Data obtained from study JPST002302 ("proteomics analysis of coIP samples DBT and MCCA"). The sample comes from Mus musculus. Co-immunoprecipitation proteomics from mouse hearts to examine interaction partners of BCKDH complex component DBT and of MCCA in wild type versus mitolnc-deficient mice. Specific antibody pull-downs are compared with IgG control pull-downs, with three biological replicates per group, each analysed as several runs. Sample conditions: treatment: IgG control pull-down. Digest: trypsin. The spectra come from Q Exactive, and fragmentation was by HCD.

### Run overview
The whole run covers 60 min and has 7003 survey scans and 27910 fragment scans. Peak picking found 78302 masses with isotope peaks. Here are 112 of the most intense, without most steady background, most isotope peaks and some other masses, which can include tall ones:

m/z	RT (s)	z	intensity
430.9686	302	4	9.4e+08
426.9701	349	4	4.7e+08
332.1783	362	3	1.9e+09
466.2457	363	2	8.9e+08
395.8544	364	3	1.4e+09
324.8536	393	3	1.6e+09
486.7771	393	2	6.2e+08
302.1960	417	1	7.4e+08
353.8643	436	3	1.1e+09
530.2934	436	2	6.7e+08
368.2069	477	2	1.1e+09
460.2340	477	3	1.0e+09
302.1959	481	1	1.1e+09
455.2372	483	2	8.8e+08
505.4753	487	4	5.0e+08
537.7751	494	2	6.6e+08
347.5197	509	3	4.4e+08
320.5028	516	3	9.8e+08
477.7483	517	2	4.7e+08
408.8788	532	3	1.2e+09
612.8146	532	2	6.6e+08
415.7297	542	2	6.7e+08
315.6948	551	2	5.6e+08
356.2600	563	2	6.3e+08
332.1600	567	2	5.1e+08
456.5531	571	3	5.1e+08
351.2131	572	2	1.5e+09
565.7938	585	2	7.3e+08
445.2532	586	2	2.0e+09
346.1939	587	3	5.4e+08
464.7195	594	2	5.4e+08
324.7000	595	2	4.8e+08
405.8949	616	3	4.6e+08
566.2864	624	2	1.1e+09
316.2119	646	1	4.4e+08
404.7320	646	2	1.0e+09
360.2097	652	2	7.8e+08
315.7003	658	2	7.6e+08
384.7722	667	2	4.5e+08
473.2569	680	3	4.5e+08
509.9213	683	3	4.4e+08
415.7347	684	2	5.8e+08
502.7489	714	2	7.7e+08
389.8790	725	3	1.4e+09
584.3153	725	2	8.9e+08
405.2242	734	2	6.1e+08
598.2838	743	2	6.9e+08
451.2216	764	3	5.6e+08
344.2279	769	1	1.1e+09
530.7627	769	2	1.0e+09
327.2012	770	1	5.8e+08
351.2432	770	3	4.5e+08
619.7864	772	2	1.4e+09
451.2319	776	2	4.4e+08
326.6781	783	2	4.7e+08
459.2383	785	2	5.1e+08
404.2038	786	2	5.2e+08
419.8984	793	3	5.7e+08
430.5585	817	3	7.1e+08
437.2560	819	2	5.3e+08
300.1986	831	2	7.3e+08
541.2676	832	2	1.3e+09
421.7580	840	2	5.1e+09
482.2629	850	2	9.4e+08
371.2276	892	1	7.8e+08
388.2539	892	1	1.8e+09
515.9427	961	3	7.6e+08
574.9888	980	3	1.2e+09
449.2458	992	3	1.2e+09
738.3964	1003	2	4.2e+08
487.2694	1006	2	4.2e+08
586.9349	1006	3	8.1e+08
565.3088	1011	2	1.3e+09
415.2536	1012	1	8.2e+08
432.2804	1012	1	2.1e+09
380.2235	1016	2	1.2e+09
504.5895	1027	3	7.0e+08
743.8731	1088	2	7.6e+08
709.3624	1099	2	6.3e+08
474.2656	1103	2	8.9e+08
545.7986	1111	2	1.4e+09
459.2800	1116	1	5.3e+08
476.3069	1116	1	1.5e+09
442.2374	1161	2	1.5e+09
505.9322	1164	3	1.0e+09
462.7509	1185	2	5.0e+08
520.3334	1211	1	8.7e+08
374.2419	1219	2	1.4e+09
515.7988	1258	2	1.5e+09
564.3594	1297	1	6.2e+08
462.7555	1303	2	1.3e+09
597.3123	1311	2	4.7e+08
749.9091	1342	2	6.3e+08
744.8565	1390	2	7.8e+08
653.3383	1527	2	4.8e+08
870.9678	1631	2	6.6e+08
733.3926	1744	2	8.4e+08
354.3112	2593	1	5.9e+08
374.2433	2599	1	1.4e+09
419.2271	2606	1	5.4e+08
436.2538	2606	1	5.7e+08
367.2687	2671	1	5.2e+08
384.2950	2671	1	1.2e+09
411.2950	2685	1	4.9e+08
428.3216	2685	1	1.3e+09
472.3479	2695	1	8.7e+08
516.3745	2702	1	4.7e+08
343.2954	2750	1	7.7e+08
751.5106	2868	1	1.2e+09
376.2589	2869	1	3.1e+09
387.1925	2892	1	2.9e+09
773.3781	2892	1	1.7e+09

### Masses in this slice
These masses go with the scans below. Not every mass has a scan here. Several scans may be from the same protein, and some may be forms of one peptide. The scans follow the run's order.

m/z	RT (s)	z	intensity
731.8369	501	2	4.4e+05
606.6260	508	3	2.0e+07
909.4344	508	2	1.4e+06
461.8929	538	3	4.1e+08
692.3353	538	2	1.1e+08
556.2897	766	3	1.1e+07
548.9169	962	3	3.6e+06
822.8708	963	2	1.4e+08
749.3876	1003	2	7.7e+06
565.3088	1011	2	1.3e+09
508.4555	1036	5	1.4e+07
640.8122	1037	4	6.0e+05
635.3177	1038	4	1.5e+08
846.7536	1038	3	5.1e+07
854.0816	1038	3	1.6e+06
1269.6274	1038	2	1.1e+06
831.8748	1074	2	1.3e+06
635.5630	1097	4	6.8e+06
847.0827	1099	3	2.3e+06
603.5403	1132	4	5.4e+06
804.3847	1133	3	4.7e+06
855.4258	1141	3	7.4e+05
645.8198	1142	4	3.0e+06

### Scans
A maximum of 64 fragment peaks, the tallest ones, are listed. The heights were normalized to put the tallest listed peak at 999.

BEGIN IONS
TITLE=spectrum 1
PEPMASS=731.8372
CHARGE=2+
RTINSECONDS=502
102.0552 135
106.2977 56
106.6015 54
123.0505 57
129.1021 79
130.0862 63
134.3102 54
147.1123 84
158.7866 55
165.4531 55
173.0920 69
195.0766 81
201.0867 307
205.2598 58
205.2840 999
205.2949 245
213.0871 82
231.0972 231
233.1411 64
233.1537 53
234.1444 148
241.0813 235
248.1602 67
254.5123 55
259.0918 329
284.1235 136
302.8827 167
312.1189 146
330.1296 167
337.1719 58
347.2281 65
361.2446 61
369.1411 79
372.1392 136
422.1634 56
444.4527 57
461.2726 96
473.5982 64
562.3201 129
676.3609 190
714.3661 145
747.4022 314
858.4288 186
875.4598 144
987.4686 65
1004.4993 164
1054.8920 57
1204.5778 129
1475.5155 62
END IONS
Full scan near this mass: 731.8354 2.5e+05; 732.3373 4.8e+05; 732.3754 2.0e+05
Proposed sequence: EEAEEQANTNLSK (almost certain, 99%)
Annotation:
102.0552 a(1)
129.1021 y(1)-H2O
130.0862 y(1)-NH3
147.1123 y(1)
173.0920 int EA-CO
201.0867 int EA
231.0972 a(2)
234.1444 y(2)
241.0813 b(2)-H2O
259.0918 b(2)
312.1189 b(3)-H2O
330.1296 b(3)
347.2281 y(3)
461.2726 y(4)
562.3201 y(5)
676.3609 y(6)
747.4022 y(7)
858.4288 y(8)-NH3
875.4598 y(8)
987.4686 y(9)-NH3
1004.4993 y(9)
1204.5778 y(11)

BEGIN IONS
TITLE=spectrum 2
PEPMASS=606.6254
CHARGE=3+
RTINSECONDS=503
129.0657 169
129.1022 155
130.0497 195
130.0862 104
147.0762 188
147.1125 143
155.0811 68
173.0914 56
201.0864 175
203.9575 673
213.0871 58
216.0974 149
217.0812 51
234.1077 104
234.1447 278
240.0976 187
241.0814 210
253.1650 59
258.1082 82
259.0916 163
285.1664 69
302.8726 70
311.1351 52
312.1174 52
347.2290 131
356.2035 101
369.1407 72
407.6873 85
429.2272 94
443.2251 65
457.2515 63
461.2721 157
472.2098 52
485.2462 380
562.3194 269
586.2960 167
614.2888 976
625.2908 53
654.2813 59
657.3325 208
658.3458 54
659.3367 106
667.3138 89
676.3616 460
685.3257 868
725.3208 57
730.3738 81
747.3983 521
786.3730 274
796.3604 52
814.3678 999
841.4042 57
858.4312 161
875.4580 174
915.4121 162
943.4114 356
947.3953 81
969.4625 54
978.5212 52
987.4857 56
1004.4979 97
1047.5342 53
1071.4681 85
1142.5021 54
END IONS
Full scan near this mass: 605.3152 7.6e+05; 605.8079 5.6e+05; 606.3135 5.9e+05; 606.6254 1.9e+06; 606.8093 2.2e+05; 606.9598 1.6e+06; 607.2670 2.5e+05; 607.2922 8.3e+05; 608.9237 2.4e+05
Against scan 1, this peptide measures about 355.19 Da heavier. Recurring here: that scan's y(2), y(3), y(4), y(5), y(6), y(7), y(8) and y(9). Moved by the same mass: scan 1's b(2) to 614.2888 (b(5) here), b(3) to 685.3257 (b(6) here).
Proposed sequence: RQAEEAEEQANTNLSK (almost certain, 99%)
Annotation:
129.1022 y(1)-H2O
130.0862 y(1)-NH3
147.1125 y(1)
173.0914 int AE-CO
201.0864 int AE
216.0974 int NT
234.1447 y(2)
240.0976 int EQ-H2O
241.0814 int EE-H2O
258.1082 int EQ
259.0916 int EE
285.1664 b(2)
347.2290 y(3)
356.2035 b(3)
407.6873 b(7)²⁺
429.2272 y(8)-H2O²⁺
443.2251 int NTNL
457.2515 a(4)
461.2721 y(4)
472.2098 b(8)²⁺
485.2462 b(4)
562.3194 y(5)
586.2960 a(5)
614.2888 b(5)
657.3325 a(6)
658.3458 y(6)-H2O
659.3367 y(6)-NH3
667.3138 y(12)²⁺
676.3616 y(6)
685.3257 b(6)
730.3738 y(7)-NH3
747.3983 y(7)
786.3730 a(7)
796.3604 b(7)-H2O
814.3678 b(7)
858.4312 y(8)-NH3
875.4580 y(8)
915.4121 a(8)
943.4114 b(8)
1004.4979 y(9)
1071.4681 b(9)
1142.5021 b(10)

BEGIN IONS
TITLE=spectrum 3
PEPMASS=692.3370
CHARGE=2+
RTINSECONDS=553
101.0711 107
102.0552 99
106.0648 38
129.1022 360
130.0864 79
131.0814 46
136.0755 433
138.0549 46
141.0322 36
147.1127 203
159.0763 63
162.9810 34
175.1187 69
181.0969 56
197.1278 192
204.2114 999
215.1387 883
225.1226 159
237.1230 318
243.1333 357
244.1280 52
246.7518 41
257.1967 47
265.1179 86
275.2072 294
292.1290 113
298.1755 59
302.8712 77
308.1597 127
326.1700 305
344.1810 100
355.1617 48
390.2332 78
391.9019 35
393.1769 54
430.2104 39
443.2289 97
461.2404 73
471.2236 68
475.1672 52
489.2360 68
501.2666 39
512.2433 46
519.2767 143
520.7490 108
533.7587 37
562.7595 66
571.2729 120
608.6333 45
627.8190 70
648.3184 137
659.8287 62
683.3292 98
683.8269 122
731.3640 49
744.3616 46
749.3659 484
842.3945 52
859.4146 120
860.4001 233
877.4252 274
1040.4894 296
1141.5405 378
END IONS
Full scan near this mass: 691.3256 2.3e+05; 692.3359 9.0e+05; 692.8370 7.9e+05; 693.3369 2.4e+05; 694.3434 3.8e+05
Proposed sequence: ELTYQTEEDKK (almost certain, 99%)
Annotation:
101.0711 Q immonium
102.0552 a(1)
129.1022 y(1)-H2O
130.0864 y(1)-NH3
136.0755 Y immonium
147.1127 y(1)
215.1387 a(2)
225.1226 b(2)-H2O
237.1230 int TY-CO
243.1333 b(2)
244.1280 int DK
257.1967 y(2)-H2O
265.1179 int TY
275.2072 y(2)
292.1290 int YQ
326.1700 b(3)-H2O
344.1810 b(3)
390.2332 y(3)
393.1769 int TYQ
430.2104 y(7)-H2O²⁺
475.1672 int TEED
489.2360 b(4)-H2O
501.2666 y(4)-H2O
519.2767 y(4)
520.7490 y(8)²⁺
562.7595 y(9)-NH3²⁺
571.2729 y(9)²⁺
627.8190 y(10)²⁺
648.3184 y(5)
683.3292 p-H2O²⁺
683.8269 p-NH3²⁺
749.3659 y(6)
859.4146 y(7)-H2O
860.4001 y(7)-NH3
877.4252 y(7)
1040.4894 y(8)
1141.5405 y(9)

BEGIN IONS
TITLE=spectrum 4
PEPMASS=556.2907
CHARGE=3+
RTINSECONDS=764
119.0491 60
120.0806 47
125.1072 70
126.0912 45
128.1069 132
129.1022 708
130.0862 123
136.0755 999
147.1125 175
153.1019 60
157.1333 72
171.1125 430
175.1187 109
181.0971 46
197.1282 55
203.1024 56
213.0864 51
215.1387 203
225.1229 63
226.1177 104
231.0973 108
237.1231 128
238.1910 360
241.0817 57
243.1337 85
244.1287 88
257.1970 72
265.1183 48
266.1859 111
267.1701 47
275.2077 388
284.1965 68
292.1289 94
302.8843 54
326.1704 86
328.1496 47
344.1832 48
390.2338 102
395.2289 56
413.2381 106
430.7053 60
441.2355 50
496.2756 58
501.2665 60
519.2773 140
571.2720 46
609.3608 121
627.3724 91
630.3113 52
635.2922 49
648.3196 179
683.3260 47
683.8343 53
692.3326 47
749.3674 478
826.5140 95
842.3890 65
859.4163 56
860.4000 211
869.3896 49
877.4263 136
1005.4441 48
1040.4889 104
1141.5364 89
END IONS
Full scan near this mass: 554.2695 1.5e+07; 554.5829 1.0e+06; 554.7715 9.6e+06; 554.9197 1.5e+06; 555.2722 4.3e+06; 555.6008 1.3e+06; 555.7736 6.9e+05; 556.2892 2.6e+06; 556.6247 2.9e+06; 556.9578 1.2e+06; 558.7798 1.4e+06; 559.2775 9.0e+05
Compared with scan 3, this peptide measures about 283.19 Da heavier. Recurring here: that scan's y(3), y(4), y(5), y(6), y(7), y(8), y(9) and y(9)²⁺. Moved by the same mass: that scan's b(3) to 627.3724 (b(5) here).
Proposed sequence: [+42.0106]-IKELTYQTEEDKK (more likely than not, 80%) or IK[+42.0106]ELTYQTEEDKK (less likely, 15%)
Annotation (top candidate):
128.1069 a(1)
129.1022 y(1)-H2O
130.0862 y(1)-NH3
136.0755 Y immonium
147.1125 y(1)
197.1282 int LT-H2O
203.1024 int TE-CO
213.0864 int TE-H2O
215.1387 int LT
225.1229 int EL-H2O
231.0973 int TE
237.1231 int TY-CO
243.1337 int EL
244.1287 int DK
257.1970 y(2)-H2O
265.1183 int TY
266.1859 b(2)-H2O
267.1701 b(2)-NH3
275.2077 y(2)
284.1965 b(2)
292.1289 int YQ
326.1704 int ELT-H2O
344.1832 int ELT
390.2338 y(3)
395.2289 b(3)-H2O
413.2381 b(3)
430.7053 y(7)-NH3²⁺
501.2665 y(4)-H2O
519.2773 y(4)
571.2720 y(9)²⁺
609.3608 b(5)-H2O
627.3724 b(5)
630.3113 y(5)-H2O
648.3196 y(5)
683.3260 y(11)-H2O²⁺
692.3326 y(11)²⁺
749.3674 y(6)
859.4163 y(7)-H2O
860.4000 y(7)-NH3
877.4263 y(7)
1040.4889 y(8)
1141.5364 y(9)

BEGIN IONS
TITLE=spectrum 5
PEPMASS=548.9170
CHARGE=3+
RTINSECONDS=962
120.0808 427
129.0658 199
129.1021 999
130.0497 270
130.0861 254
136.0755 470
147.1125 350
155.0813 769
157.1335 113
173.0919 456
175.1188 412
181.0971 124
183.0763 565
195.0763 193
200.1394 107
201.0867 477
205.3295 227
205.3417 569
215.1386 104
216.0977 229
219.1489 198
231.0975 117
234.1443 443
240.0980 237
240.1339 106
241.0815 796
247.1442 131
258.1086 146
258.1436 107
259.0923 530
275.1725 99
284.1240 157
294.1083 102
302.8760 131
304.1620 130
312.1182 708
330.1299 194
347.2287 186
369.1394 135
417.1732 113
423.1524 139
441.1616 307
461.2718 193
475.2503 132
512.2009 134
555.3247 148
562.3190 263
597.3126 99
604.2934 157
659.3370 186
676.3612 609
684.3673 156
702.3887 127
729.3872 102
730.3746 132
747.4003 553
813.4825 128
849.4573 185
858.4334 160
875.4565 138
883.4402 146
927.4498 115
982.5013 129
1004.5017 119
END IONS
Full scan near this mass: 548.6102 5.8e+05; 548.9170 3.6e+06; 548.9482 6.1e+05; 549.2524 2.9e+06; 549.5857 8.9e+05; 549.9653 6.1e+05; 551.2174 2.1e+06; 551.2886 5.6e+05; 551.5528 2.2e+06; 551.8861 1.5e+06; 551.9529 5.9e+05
Against scan 2, the neutral mass is about 173.13 Da lighter. Recurring here: scan 2's y(2), y(3), y(4), y(5), y(6), y(7), y(8) and y(9). Shifted by that mass: scan 2's b(3) to 183.0763 (b(2) here), b(4) to 312.1182 (b(3) here), b(5) to 441.1616 (b(4) here), b(6) to 512.2009 (b(5) here).
Proposed sequence: [-17.0265]-QAEEAEEQANTNLSK (almost certain, 99%)
Annotation:
129.1021 y(1)-H2O
130.0861 y(1)-NH3
147.1125 y(1)
155.0813 a(2)
183.0763 b(2)
234.1443 y(2)
284.1240 a(3)
294.1083 b(3)-H2O
312.1182 b(3)
330.1299 int AEE
347.2287 y(3)
423.1524 b(4)-H2O
441.1616 b(4)
461.2718 y(4)
512.2009 b(5)
562.3190 y(5)
659.3370 y(6)-NH3
676.3612 y(6)
729.3872 y(7)-H2O
730.3746 y(7)-NH3
747.4003 y(7)
858.4334 y(8)-NH3
875.4565 y(8)
1004.5017 y(9)

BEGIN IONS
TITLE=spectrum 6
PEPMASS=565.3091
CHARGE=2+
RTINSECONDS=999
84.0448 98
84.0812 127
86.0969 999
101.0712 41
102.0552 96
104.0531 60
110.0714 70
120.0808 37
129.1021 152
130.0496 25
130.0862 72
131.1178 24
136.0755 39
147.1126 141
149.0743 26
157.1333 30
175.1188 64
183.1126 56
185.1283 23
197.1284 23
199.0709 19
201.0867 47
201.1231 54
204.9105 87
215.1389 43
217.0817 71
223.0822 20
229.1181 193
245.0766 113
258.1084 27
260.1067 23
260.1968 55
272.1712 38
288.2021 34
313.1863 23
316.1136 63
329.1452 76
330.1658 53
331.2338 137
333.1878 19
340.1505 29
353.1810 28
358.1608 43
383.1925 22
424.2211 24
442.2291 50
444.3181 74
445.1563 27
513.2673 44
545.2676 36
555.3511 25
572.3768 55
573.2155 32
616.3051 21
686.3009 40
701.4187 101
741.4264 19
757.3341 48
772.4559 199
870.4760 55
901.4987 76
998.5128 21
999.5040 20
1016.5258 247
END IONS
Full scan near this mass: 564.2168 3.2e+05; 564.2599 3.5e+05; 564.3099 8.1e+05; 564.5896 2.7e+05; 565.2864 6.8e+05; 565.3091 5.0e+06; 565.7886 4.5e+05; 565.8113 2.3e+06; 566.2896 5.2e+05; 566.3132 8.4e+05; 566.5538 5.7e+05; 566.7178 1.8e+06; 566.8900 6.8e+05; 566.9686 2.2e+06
Proposed sequence: LDEAEQLALK (about even, 50%) or LDEAEQIALK (about even, 50%)
Annotation (top candidate):
84.0448 E-H2O immonium
84.0812 K-NH3 immonium
86.0969 L/I immonium
101.0712 Q immonium
102.0552 E immonium
129.1021 y(1)-H2O
130.0862 y(1)-NH3
147.1126 y(1)
157.1333 int LA-CO
185.1283 int LA
201.0867 int EA
201.1231 a(2)
217.0817 int DE-CO
229.1181 b(2)
245.0766 int DE
258.1084 int EQ
260.1968 y(2)
313.1863 int QLA
316.1136 int DEA
329.1452 int AEQ
330.1658 a(3)
331.2338 y(3)
340.1505 b(3)-H2O
358.1608 b(3)
442.2291 int AEQL
444.3181 y(4)
445.1563 int DEAE
555.3511 y(5)-NH3
572.3768 y(5)
686.3009 b(6)
701.4187 y(6)
772.4559 y(7)
901.4987 y(8)
998.5128 y(9)-H2O
999.5040 y(9)-NH3
1016.5258 y(9)

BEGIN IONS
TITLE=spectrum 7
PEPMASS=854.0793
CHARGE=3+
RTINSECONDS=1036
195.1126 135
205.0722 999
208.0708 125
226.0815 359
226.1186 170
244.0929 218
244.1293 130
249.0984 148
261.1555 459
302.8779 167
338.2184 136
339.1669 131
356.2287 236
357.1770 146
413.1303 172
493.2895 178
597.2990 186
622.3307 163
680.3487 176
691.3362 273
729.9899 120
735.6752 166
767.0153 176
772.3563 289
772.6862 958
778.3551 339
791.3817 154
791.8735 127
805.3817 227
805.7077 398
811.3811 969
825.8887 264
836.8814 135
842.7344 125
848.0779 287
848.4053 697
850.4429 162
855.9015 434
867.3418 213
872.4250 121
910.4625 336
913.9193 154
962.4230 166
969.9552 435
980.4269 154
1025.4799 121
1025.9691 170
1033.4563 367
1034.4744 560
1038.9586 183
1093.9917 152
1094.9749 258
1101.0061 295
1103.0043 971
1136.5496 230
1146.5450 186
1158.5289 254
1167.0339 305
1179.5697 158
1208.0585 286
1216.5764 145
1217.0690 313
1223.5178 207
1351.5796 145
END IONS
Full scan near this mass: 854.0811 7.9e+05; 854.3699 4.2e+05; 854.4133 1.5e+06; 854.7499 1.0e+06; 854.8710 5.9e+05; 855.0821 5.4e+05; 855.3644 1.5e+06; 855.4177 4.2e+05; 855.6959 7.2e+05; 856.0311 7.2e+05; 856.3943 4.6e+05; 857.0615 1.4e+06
Proposed sequence: KVQHELDEAEERADIAESQVNK with a sodium ion in place of a proton (+21.982 Da) (unlocalised) (highly likely, 90%)
Annotation:
244.1293 y(2)-NH3
261.1555 y(2)
338.2184 b(3)-H2O
356.2287 b(3)
493.2895 b(4)
622.3307 b(5)
691.3362 y(12)²⁺
735.6752 y(19)³⁺
778.3551 y(20)³⁺
791.3817 y(14)²⁺
811.3811 y(21)³⁺
825.8887 b(14)²⁺
848.0779 p-H2O³⁺
848.4053 p-NH3³⁺
850.4429 b(7)
855.9015 y(15)²⁺
910.4625 y(8)
969.9552 y(17)²⁺
1025.4799 y(9)
1025.9691 y(18)-NH3²⁺
1034.4744 y(18)²⁺
1093.9917 y(19)-H2O²⁺
1101.0061 b(19)²⁺
1103.0043 y(19)²⁺
1158.5289 y(20)-NH3²⁺
1167.0339 y(20)²⁺
1179.5697 b(10)
1208.0585 y(21)-NH3²⁺
1216.5764 y(21)²⁺
1217.0690 y(21)²⁺ iso1

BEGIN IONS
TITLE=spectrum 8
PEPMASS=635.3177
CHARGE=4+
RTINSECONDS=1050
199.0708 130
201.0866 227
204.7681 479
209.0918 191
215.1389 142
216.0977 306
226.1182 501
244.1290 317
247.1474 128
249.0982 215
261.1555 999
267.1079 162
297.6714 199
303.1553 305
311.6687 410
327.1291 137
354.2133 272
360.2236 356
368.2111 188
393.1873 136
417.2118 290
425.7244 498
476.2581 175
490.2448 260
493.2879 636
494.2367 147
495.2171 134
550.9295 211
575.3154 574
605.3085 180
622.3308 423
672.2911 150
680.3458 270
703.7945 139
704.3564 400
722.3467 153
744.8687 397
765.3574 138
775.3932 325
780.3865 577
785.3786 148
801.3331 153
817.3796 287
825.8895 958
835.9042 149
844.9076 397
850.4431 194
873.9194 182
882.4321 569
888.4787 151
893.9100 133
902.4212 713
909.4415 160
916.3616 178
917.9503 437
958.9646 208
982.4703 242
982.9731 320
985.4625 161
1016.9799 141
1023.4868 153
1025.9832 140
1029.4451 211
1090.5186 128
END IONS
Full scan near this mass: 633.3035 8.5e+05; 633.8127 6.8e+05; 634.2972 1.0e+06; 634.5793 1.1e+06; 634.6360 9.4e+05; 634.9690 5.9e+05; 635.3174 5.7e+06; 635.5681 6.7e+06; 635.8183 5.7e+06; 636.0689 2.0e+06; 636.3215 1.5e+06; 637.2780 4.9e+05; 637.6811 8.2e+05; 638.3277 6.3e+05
Against scan 7, this peptide measures about 21.97 Da lighter. The peaks in common include that scan's b(4), b(5), b(7), b(14)²⁺ and y(2). Moved by the same mass, divided by the ion's charge: that scan's y(8) to 888.4787, y(12)²⁺ to 680.3458, y(14)²⁺ to 780.3865, y(15)²⁺ to 844.9076, y(17)²⁺ to 958.9646.
Proposed sequence: KVQHELDEAEERADIAESQVNK (almost certain, 99%)
Annotation:
201.0866 int EA
216.0977 int SQ
244.1290 y(2)-NH3
247.1474 b(4)²⁺
249.0982 int HE-H2O
261.1555 y(2)
267.1079 int HE
303.1553 b(5)-NH3²⁺
311.6687 b(5)²⁺
360.2236 y(3)
368.2111 b(6)²⁺
417.2118 b(7)-NH3²⁺
425.7244 b(7)²⁺
476.2581 b(4)-NH3
490.2448 b(8)²⁺
493.2879 b(4)
494.2367 int VQHE
495.2171 int HELD
550.9295 b(14)³⁺
575.3154 y(5)
605.3085 b(5)-NH3
622.3308 b(5)
680.3458 y(12)²⁺
704.3564 y(6)
744.8687 y(13)²⁺
775.3932 y(7)
780.3865 y(14)²⁺
817.3796 b(14)-NH3²⁺
825.8895 b(14)²⁺
835.9042 y(15)-H2O²⁺
844.9076 y(15)²⁺
850.4431 b(7)
873.9194 b(15)-NH3²⁺
882.4321 b(15)²⁺
888.4787 y(8)
893.9100 y(16)-NH3²⁺
902.4212 y(16)²⁺
909.4415 b(16)-NH3²⁺
917.9503 b(16)²⁺
958.9646 y(17)²⁺
982.4703 b(17)²⁺
982.9731 b(17)²⁺ iso1
1016.9799 b(18)-H2O²⁺
1023.4868 y(18)²⁺
1025.9832 b(18)²⁺

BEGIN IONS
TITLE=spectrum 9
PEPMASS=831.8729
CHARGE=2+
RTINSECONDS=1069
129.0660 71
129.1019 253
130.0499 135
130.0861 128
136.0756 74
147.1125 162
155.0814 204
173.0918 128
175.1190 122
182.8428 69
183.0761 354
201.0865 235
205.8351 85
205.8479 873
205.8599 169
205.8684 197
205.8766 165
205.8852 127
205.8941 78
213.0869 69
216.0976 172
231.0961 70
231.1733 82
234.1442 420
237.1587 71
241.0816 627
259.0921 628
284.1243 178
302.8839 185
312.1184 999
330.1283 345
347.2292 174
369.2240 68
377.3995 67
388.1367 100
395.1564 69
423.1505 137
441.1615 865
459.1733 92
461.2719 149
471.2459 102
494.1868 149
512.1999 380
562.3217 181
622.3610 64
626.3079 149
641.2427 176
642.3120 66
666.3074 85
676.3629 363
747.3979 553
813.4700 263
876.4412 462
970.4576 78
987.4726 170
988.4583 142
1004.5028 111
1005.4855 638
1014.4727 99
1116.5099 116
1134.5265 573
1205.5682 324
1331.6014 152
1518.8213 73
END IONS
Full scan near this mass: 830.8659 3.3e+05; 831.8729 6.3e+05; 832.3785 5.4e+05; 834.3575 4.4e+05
Relative to scan 5, this peptide measures about 18.00 Da heavier. Shared peaks include scan 5's y(1), y(2), y(3), y(4), y(5), y(6) and y(7).
Proposed sequence: QAEEAEEQ[+0.9840]ANTNLSK (almost certain, 99%)
Annotation:
129.1019 y(1)-H2O
130.0861 y(1)-NH3
147.1125 y(1)
173.0918 int AE-CO
183.0761 b(2)-NH3
201.0865 int AE
216.0976 int NT
231.0961 int EE-CO
234.1442 y(2)
241.0816 int EE-H2O
259.0921 int EE
312.1184 b(3)-NH3
330.1283 int AEE
347.2292 y(3)
388.1367 int EEQ[+0.9840]
441.1615 b(4)-NH3
459.1733 int EEAE
461.2719 y(4)
512.1999 b(5)-NH3
562.3217 y(5)
641.2427 b(6)-NH3
676.3629 y(6)
747.3979 y(7)
876.4412 y(8)
987.4726 y(9)-H2O
988.4583 y(9)-NH3
1005.4855 y(9)
1116.5099 y(10)-H2O
1134.5265 y(10)
1205.5682 y(11)

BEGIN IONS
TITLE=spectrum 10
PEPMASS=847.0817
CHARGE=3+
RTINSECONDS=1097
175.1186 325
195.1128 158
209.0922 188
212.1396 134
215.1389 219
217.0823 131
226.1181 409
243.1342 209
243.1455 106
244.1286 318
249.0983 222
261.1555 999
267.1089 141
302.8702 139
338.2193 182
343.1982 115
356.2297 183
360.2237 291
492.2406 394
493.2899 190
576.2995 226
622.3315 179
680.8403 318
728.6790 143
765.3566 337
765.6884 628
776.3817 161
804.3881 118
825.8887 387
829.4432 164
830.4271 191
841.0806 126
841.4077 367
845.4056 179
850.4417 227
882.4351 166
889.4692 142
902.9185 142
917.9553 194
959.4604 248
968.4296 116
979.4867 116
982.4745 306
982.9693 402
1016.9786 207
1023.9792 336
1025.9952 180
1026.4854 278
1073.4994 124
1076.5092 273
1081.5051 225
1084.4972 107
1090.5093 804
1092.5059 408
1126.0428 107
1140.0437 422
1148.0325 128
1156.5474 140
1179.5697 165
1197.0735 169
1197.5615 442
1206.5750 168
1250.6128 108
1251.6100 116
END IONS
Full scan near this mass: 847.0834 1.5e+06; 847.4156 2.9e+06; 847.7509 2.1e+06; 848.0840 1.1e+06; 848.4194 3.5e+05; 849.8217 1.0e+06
Against scan 8, the neutral mass is about 0.98 Da heavier. The peaks in common include scan 8's b(7), b(14)²⁺, b(15)²⁺, b(16)²⁺, b(17)²⁺, b(18)²⁺, y(2) and y(3). Moved by the same mass, divided by the ion's charge: that scan's y(5) to 576.2995, y(7) to 776.3817, y(8) to 889.4692, y(12)²⁺ to 680.8403, y(15)²⁺ to 845.4056.
Proposed sequence: KVQHELDEAEERADIAESQ[+0.9840]VNK (highly likely, 95%)
Annotation:
215.1389 int EL-CO
217.0823 int ES
243.1342 int EL
243.1455 y(2)-H2O
244.1286 y(2)-NH3
249.0983 int HE-H2O
261.1555 y(2)
267.1089 int HE
338.2193 b(3)-H2O
343.1982 y(3)-NH3
356.2297 b(3)
360.2237 y(3)
493.2899 b(4)
576.2995 y(5)
622.3315 b(5)
680.8403 y(12)²⁺
728.6790 y(19)³⁺
776.3817 y(7)
804.3881 y(21)³⁺
825.8887 b(14)²⁺
841.0806 p-H2O³⁺
841.4077 p-NH3³⁺
845.4056 y(15)²⁺
850.4417 b(7)
882.4351 b(15)²⁺
889.4692 y(8)
902.9185 y(16)²⁺
917.9553 b(16)²⁺
959.4604 y(17)²⁺
979.4867 b(8)
982.4745 b(17)²⁺
982.9693 b(17)²⁺ iso1
1016.9786 b(18)-H2O²⁺
1023.9792 y(18)²⁺
1025.9952 b(18)²⁺
1081.5051 b(19)-H2O²⁺
1090.5093 b(19)²⁺
1092.5059 y(19)²⁺
1140.0437 b(20)²⁺
1148.0325 y(20)-NH3²⁺
1156.5474 y(20)²⁺
1179.5697 b(10)
1197.0735 b(21)²⁺
1197.5615 y(21)-NH3²⁺

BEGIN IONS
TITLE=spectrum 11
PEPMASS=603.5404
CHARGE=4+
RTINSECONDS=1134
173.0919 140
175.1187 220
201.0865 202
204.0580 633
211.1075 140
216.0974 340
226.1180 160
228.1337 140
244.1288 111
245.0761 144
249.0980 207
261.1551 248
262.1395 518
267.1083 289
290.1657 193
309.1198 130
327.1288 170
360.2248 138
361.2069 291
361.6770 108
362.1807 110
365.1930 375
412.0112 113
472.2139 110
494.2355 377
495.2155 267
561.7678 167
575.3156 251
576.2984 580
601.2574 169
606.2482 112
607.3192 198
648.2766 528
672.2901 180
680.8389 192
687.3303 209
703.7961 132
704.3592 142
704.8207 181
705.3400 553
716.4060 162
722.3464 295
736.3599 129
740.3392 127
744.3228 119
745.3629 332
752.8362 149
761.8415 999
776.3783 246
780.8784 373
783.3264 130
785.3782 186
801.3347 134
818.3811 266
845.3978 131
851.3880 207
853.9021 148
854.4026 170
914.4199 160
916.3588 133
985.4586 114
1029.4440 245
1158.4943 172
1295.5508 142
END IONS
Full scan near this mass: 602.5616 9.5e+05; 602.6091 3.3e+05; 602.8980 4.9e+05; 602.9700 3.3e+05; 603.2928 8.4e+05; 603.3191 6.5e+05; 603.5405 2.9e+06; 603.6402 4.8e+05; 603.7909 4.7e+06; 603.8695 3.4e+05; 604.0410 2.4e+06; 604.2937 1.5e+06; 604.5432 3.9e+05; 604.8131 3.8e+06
Proposed sequence: VQHELDEAEERADIAESQVN[+0.9840]K (about even, 50%) or VQHELDEAEERADIAESQ[+0.9840]VNK (about even, 45%)
Annotation (top candidate):
173.0919 int EA-CO
201.0865 int EA
211.1075 b(2)-NH3
216.0974 int SQ
228.1337 b(2)
244.1288 y(2)-H2O
245.0761 int DE
249.0980 int HE-H2O
262.1395 y(2)
267.1083 int HE
361.2069 y(3)
361.6770 b(6)²⁺
365.1930 b(3)
472.2139 int ERAD
494.2355 b(4)
495.2155 int HELD
576.2984 y(5)
607.3192 b(5)
680.8389 y(12)²⁺
687.3303 y(6)-H2O
705.3400 y(6)
722.3464 b(6)
736.3599 y(13)-H2O²⁺
745.3629 y(13)²⁺
752.8362 b(13)-H2O²⁺
761.8415 b(13)²⁺
776.3783 y(7)
780.8784 y(14)²⁺
818.3811 b(14)²⁺
845.3978 y(15)²⁺
851.3880 b(7)
853.9021 b(15)²⁺
854.4026 b(15)²⁺ iso1

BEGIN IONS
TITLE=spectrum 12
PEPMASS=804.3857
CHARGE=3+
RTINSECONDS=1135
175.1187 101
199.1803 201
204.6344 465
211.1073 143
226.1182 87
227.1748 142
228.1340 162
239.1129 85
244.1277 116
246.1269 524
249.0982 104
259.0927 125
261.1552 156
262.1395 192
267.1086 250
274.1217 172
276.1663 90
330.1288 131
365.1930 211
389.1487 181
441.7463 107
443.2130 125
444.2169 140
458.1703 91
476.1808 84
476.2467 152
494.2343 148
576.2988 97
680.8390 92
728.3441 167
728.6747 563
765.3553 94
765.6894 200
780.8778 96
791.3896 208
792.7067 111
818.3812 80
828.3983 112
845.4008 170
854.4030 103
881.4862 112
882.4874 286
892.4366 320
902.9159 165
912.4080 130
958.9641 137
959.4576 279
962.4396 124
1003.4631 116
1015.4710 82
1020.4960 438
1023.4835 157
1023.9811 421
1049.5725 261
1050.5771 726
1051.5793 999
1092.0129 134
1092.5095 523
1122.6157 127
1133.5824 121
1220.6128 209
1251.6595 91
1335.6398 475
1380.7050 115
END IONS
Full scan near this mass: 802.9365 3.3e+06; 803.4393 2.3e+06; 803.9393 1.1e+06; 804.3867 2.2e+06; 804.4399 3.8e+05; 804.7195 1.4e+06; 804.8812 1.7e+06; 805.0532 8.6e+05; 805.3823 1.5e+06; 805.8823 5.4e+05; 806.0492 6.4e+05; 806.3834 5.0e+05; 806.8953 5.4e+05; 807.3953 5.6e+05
Relative to scan 10, the neutral mass is about 128.09 Da lighter. The peaks in common include that scan's y(5), y(12)²⁺, y(15)²⁺, y(16)²⁺, y(17)²⁺, y(18)²⁺, y(19)²⁺ and y(19)³⁺. Shifted by that mass, divided by the ion's charge: scan 10's b(4) to 365.1930 (b(3) here), b(5) to 494.2343 (b(4) here), b(15)²⁺ to 818.3812 (b(14)²⁺ here).
Proposed sequence: VQHELDEAEERADIAESQ[+0.9840]VNK (about even, 50%) or VQHELDEAEERADIAESQVN[+0.9840]K (about even, 45%)
Annotation (top candidate):
211.1073 b(2)-NH3
228.1340 b(2)
244.1277 y(2)-NH3
261.1552 y(2)
330.1288 int EAE
365.1930 b(3)
494.2343 b(4)
576.2988 y(5)
680.8390 y(12)²⁺
728.6747 y(19)³⁺
780.8778 y(14)²⁺
818.3812 b(14)²⁺
845.4008 y(15)²⁺
902.9159 y(16)²⁺
959.4576 y(17)²⁺
1015.4710 y(18)-NH3²⁺
1023.9811 y(18)²⁺
1092.5095 y(19)²⁺

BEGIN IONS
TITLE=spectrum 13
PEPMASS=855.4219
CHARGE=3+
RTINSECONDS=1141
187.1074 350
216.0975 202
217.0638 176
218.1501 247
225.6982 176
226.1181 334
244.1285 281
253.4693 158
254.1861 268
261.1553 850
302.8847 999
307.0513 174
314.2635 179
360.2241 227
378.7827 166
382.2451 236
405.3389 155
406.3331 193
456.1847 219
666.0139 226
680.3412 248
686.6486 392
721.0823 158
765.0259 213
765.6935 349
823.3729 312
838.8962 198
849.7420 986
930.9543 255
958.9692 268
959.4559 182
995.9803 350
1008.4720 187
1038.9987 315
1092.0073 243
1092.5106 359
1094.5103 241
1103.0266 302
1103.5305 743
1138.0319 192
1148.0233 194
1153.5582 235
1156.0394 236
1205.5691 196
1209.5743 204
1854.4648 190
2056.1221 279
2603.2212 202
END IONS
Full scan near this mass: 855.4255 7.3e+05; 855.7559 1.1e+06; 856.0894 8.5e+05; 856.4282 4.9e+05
Proposed sequence: unknown

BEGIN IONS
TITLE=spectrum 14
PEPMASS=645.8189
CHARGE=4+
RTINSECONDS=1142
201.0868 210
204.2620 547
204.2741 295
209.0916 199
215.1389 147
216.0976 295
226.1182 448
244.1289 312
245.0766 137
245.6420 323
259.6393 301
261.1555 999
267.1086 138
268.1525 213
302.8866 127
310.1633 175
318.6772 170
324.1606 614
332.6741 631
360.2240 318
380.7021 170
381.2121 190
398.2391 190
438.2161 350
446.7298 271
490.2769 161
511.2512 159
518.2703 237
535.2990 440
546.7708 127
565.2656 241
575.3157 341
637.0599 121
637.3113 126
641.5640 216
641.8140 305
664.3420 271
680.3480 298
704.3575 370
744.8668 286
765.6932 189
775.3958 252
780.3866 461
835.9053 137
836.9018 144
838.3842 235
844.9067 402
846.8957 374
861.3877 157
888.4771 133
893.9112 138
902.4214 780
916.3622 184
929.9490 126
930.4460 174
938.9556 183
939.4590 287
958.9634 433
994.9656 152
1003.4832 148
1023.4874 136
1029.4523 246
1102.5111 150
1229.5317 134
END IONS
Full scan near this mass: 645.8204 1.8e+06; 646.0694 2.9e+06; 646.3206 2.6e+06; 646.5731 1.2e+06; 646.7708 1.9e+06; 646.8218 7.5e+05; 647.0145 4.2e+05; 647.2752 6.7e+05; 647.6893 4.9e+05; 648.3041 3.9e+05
Against scan 8, the neutral mass is about 42.00 Da heavier. Recurring here: that scan's y(8), y(12)²⁺, y(13)²⁺, y(14)²⁺, y(15)²⁺, y(16)²⁺, y(17)²⁺ and y(18)²⁺. Moved by the same mass, divided by the ion's charge: that scan's b(4) to 535.2990, b(4)²⁺ to 268.1525, b(5) to 664.3420, b(5)²⁺ to 332.6741, b(7)²⁺ to 446.7298.
Proposed sequence: [+42.0106]-KVQHELDEAEERADIAESQVNK (more likely than not, 65%) or K[+42.0106]VQHELDEAEERADIAESQVNK (less likely, 35%)
Annotation (top candidate):
201.0868 int EA
216.0976 int SQ
244.1289 y(2)-NH3
245.0766 int DE
259.6393 b(4)-NH3²⁺
261.1555 y(2)
267.1086 int HE
268.1525 b(4)²⁺
324.1606 b(5)-NH3²⁺
332.6741 b(5)²⁺
360.2240 y(3)
380.7021 b(6)-NH3²⁺
381.2121 b(3)-NH3
398.2391 b(3)
438.2161 b(7)-NH3²⁺
446.7298 b(7)²⁺
511.2512 b(8)²⁺
518.2703 b(4)-NH3
535.2990 b(4)
546.7708 b(9)²⁺
575.3157 y(5)
641.5640 p-NH3⁴⁺
641.8140 p-NH3⁴⁺ iso1
664.3420 b(5)
680.3480 y(12)²⁺
704.3575 y(6)
744.8668 y(13)²⁺
775.3958 y(7)
780.3866 y(14)²⁺
835.9053 y(15)-H2O²⁺
838.3842 b(14)-NH3²⁺
844.9067 y(15)²⁺
846.8957 b(14)²⁺
888.4771 y(8)
893.9112 y(16)-NH3²⁺
902.4214 y(16)²⁺
929.9490 b(16)-H2O²⁺
930.4460 b(16)-NH3²⁺
938.9556 b(16)²⁺
939.4590 b(16)²⁺ iso1
958.9634 y(17)²⁺
994.9656 b(17)-NH3²⁺
1003.4832 b(17)²⁺
1023.4874 y(18)²⁺
1102.5111 b(19)-NH3²⁺

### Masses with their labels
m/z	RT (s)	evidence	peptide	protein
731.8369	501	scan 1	EEAEEQANTNLSK	Myh6 (or a close relative)
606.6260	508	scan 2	RQAEEAEEQANTNLSK	Myh6 (or a close relative)
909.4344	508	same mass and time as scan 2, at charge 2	RQAEEAEEQANTNLSK	Myh6 (or a close relative)
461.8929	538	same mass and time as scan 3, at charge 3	ELTYQTEEDKK	Myh6
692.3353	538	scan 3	ELTYQTEEDKK	Myh6
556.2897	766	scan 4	[+42.0106]-IKELTYQTEEDKK (site uncertain)	Myh6
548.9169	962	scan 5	[-17.0265]-QAEEAEEQANTNLSK	Myh6 (or a close relative)
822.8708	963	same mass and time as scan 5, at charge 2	[-17.0265]-QAEEAEEQANTNLSK	Myh6 (or a close relative)
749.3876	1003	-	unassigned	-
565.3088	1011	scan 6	LDEAEQLALK (I or L uncertain)	Myh6 (or a close relative)
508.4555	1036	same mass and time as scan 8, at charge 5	KVQHELDEAEERADIAESQVNK	Myh6 (or a close relative)
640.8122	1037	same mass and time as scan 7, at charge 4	KVQHELDEAEERADIAESQVNK plus a sodium ion in place of a proton (+21.982 Da), site not determined	Myh6 (or a close relative)
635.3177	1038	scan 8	KVQHELDEAEERADIAESQVNK	Myh6 (or a close relative)
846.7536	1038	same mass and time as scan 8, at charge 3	KVQHELDEAEERADIAESQVNK	Myh6 (or a close relative)
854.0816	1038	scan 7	KVQHELDEAEERADIAESQVNK and a sodium ion in place of a proton (+21.982 Da), position not fixed by the fragments	Myh6 (or a close relative)
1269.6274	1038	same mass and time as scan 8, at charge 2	KVQHELDEAEERADIAESQVNK	Myh6 (or a close relative)
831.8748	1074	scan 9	QAEEAEEQ[+0.9840]ANTNLSK	Myh6 (or a close relative)
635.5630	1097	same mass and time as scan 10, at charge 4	KVQHELDEAEERADIAESQ[+0.9840]VNK	Myh6 (or a close relative)
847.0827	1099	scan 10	KVQHELDEAEERADIAESQ[+0.9840]VNK	Myh6 (or a close relative)
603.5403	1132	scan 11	VQHELDEAEERADIAESQVN[+0.9840]K (site uncertain)	Myh6 (or a close relative)
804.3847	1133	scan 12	VQHELDEAEERADIAESQ[+0.9840]VNK (site uncertain)	Myh6 (or a close relative)
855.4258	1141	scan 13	unassigned	-
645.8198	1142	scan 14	[+42.0106]-KVQHELDEAEERADIAESQVNK (site uncertain)	Myh6 (or a close relative)

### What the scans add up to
- Scans 1, 2, 3, 4, 5, 6, 7, 8, 9, 10, 11, 12 and 14: 8 peptides of Myosin-6 (Myh6, Q02566). These scans cover residues 1799-1808, 1849-1861, 1882-1897 and 1900-1921 of its 1938 residues. 6 of the peptides could also come from a close relative.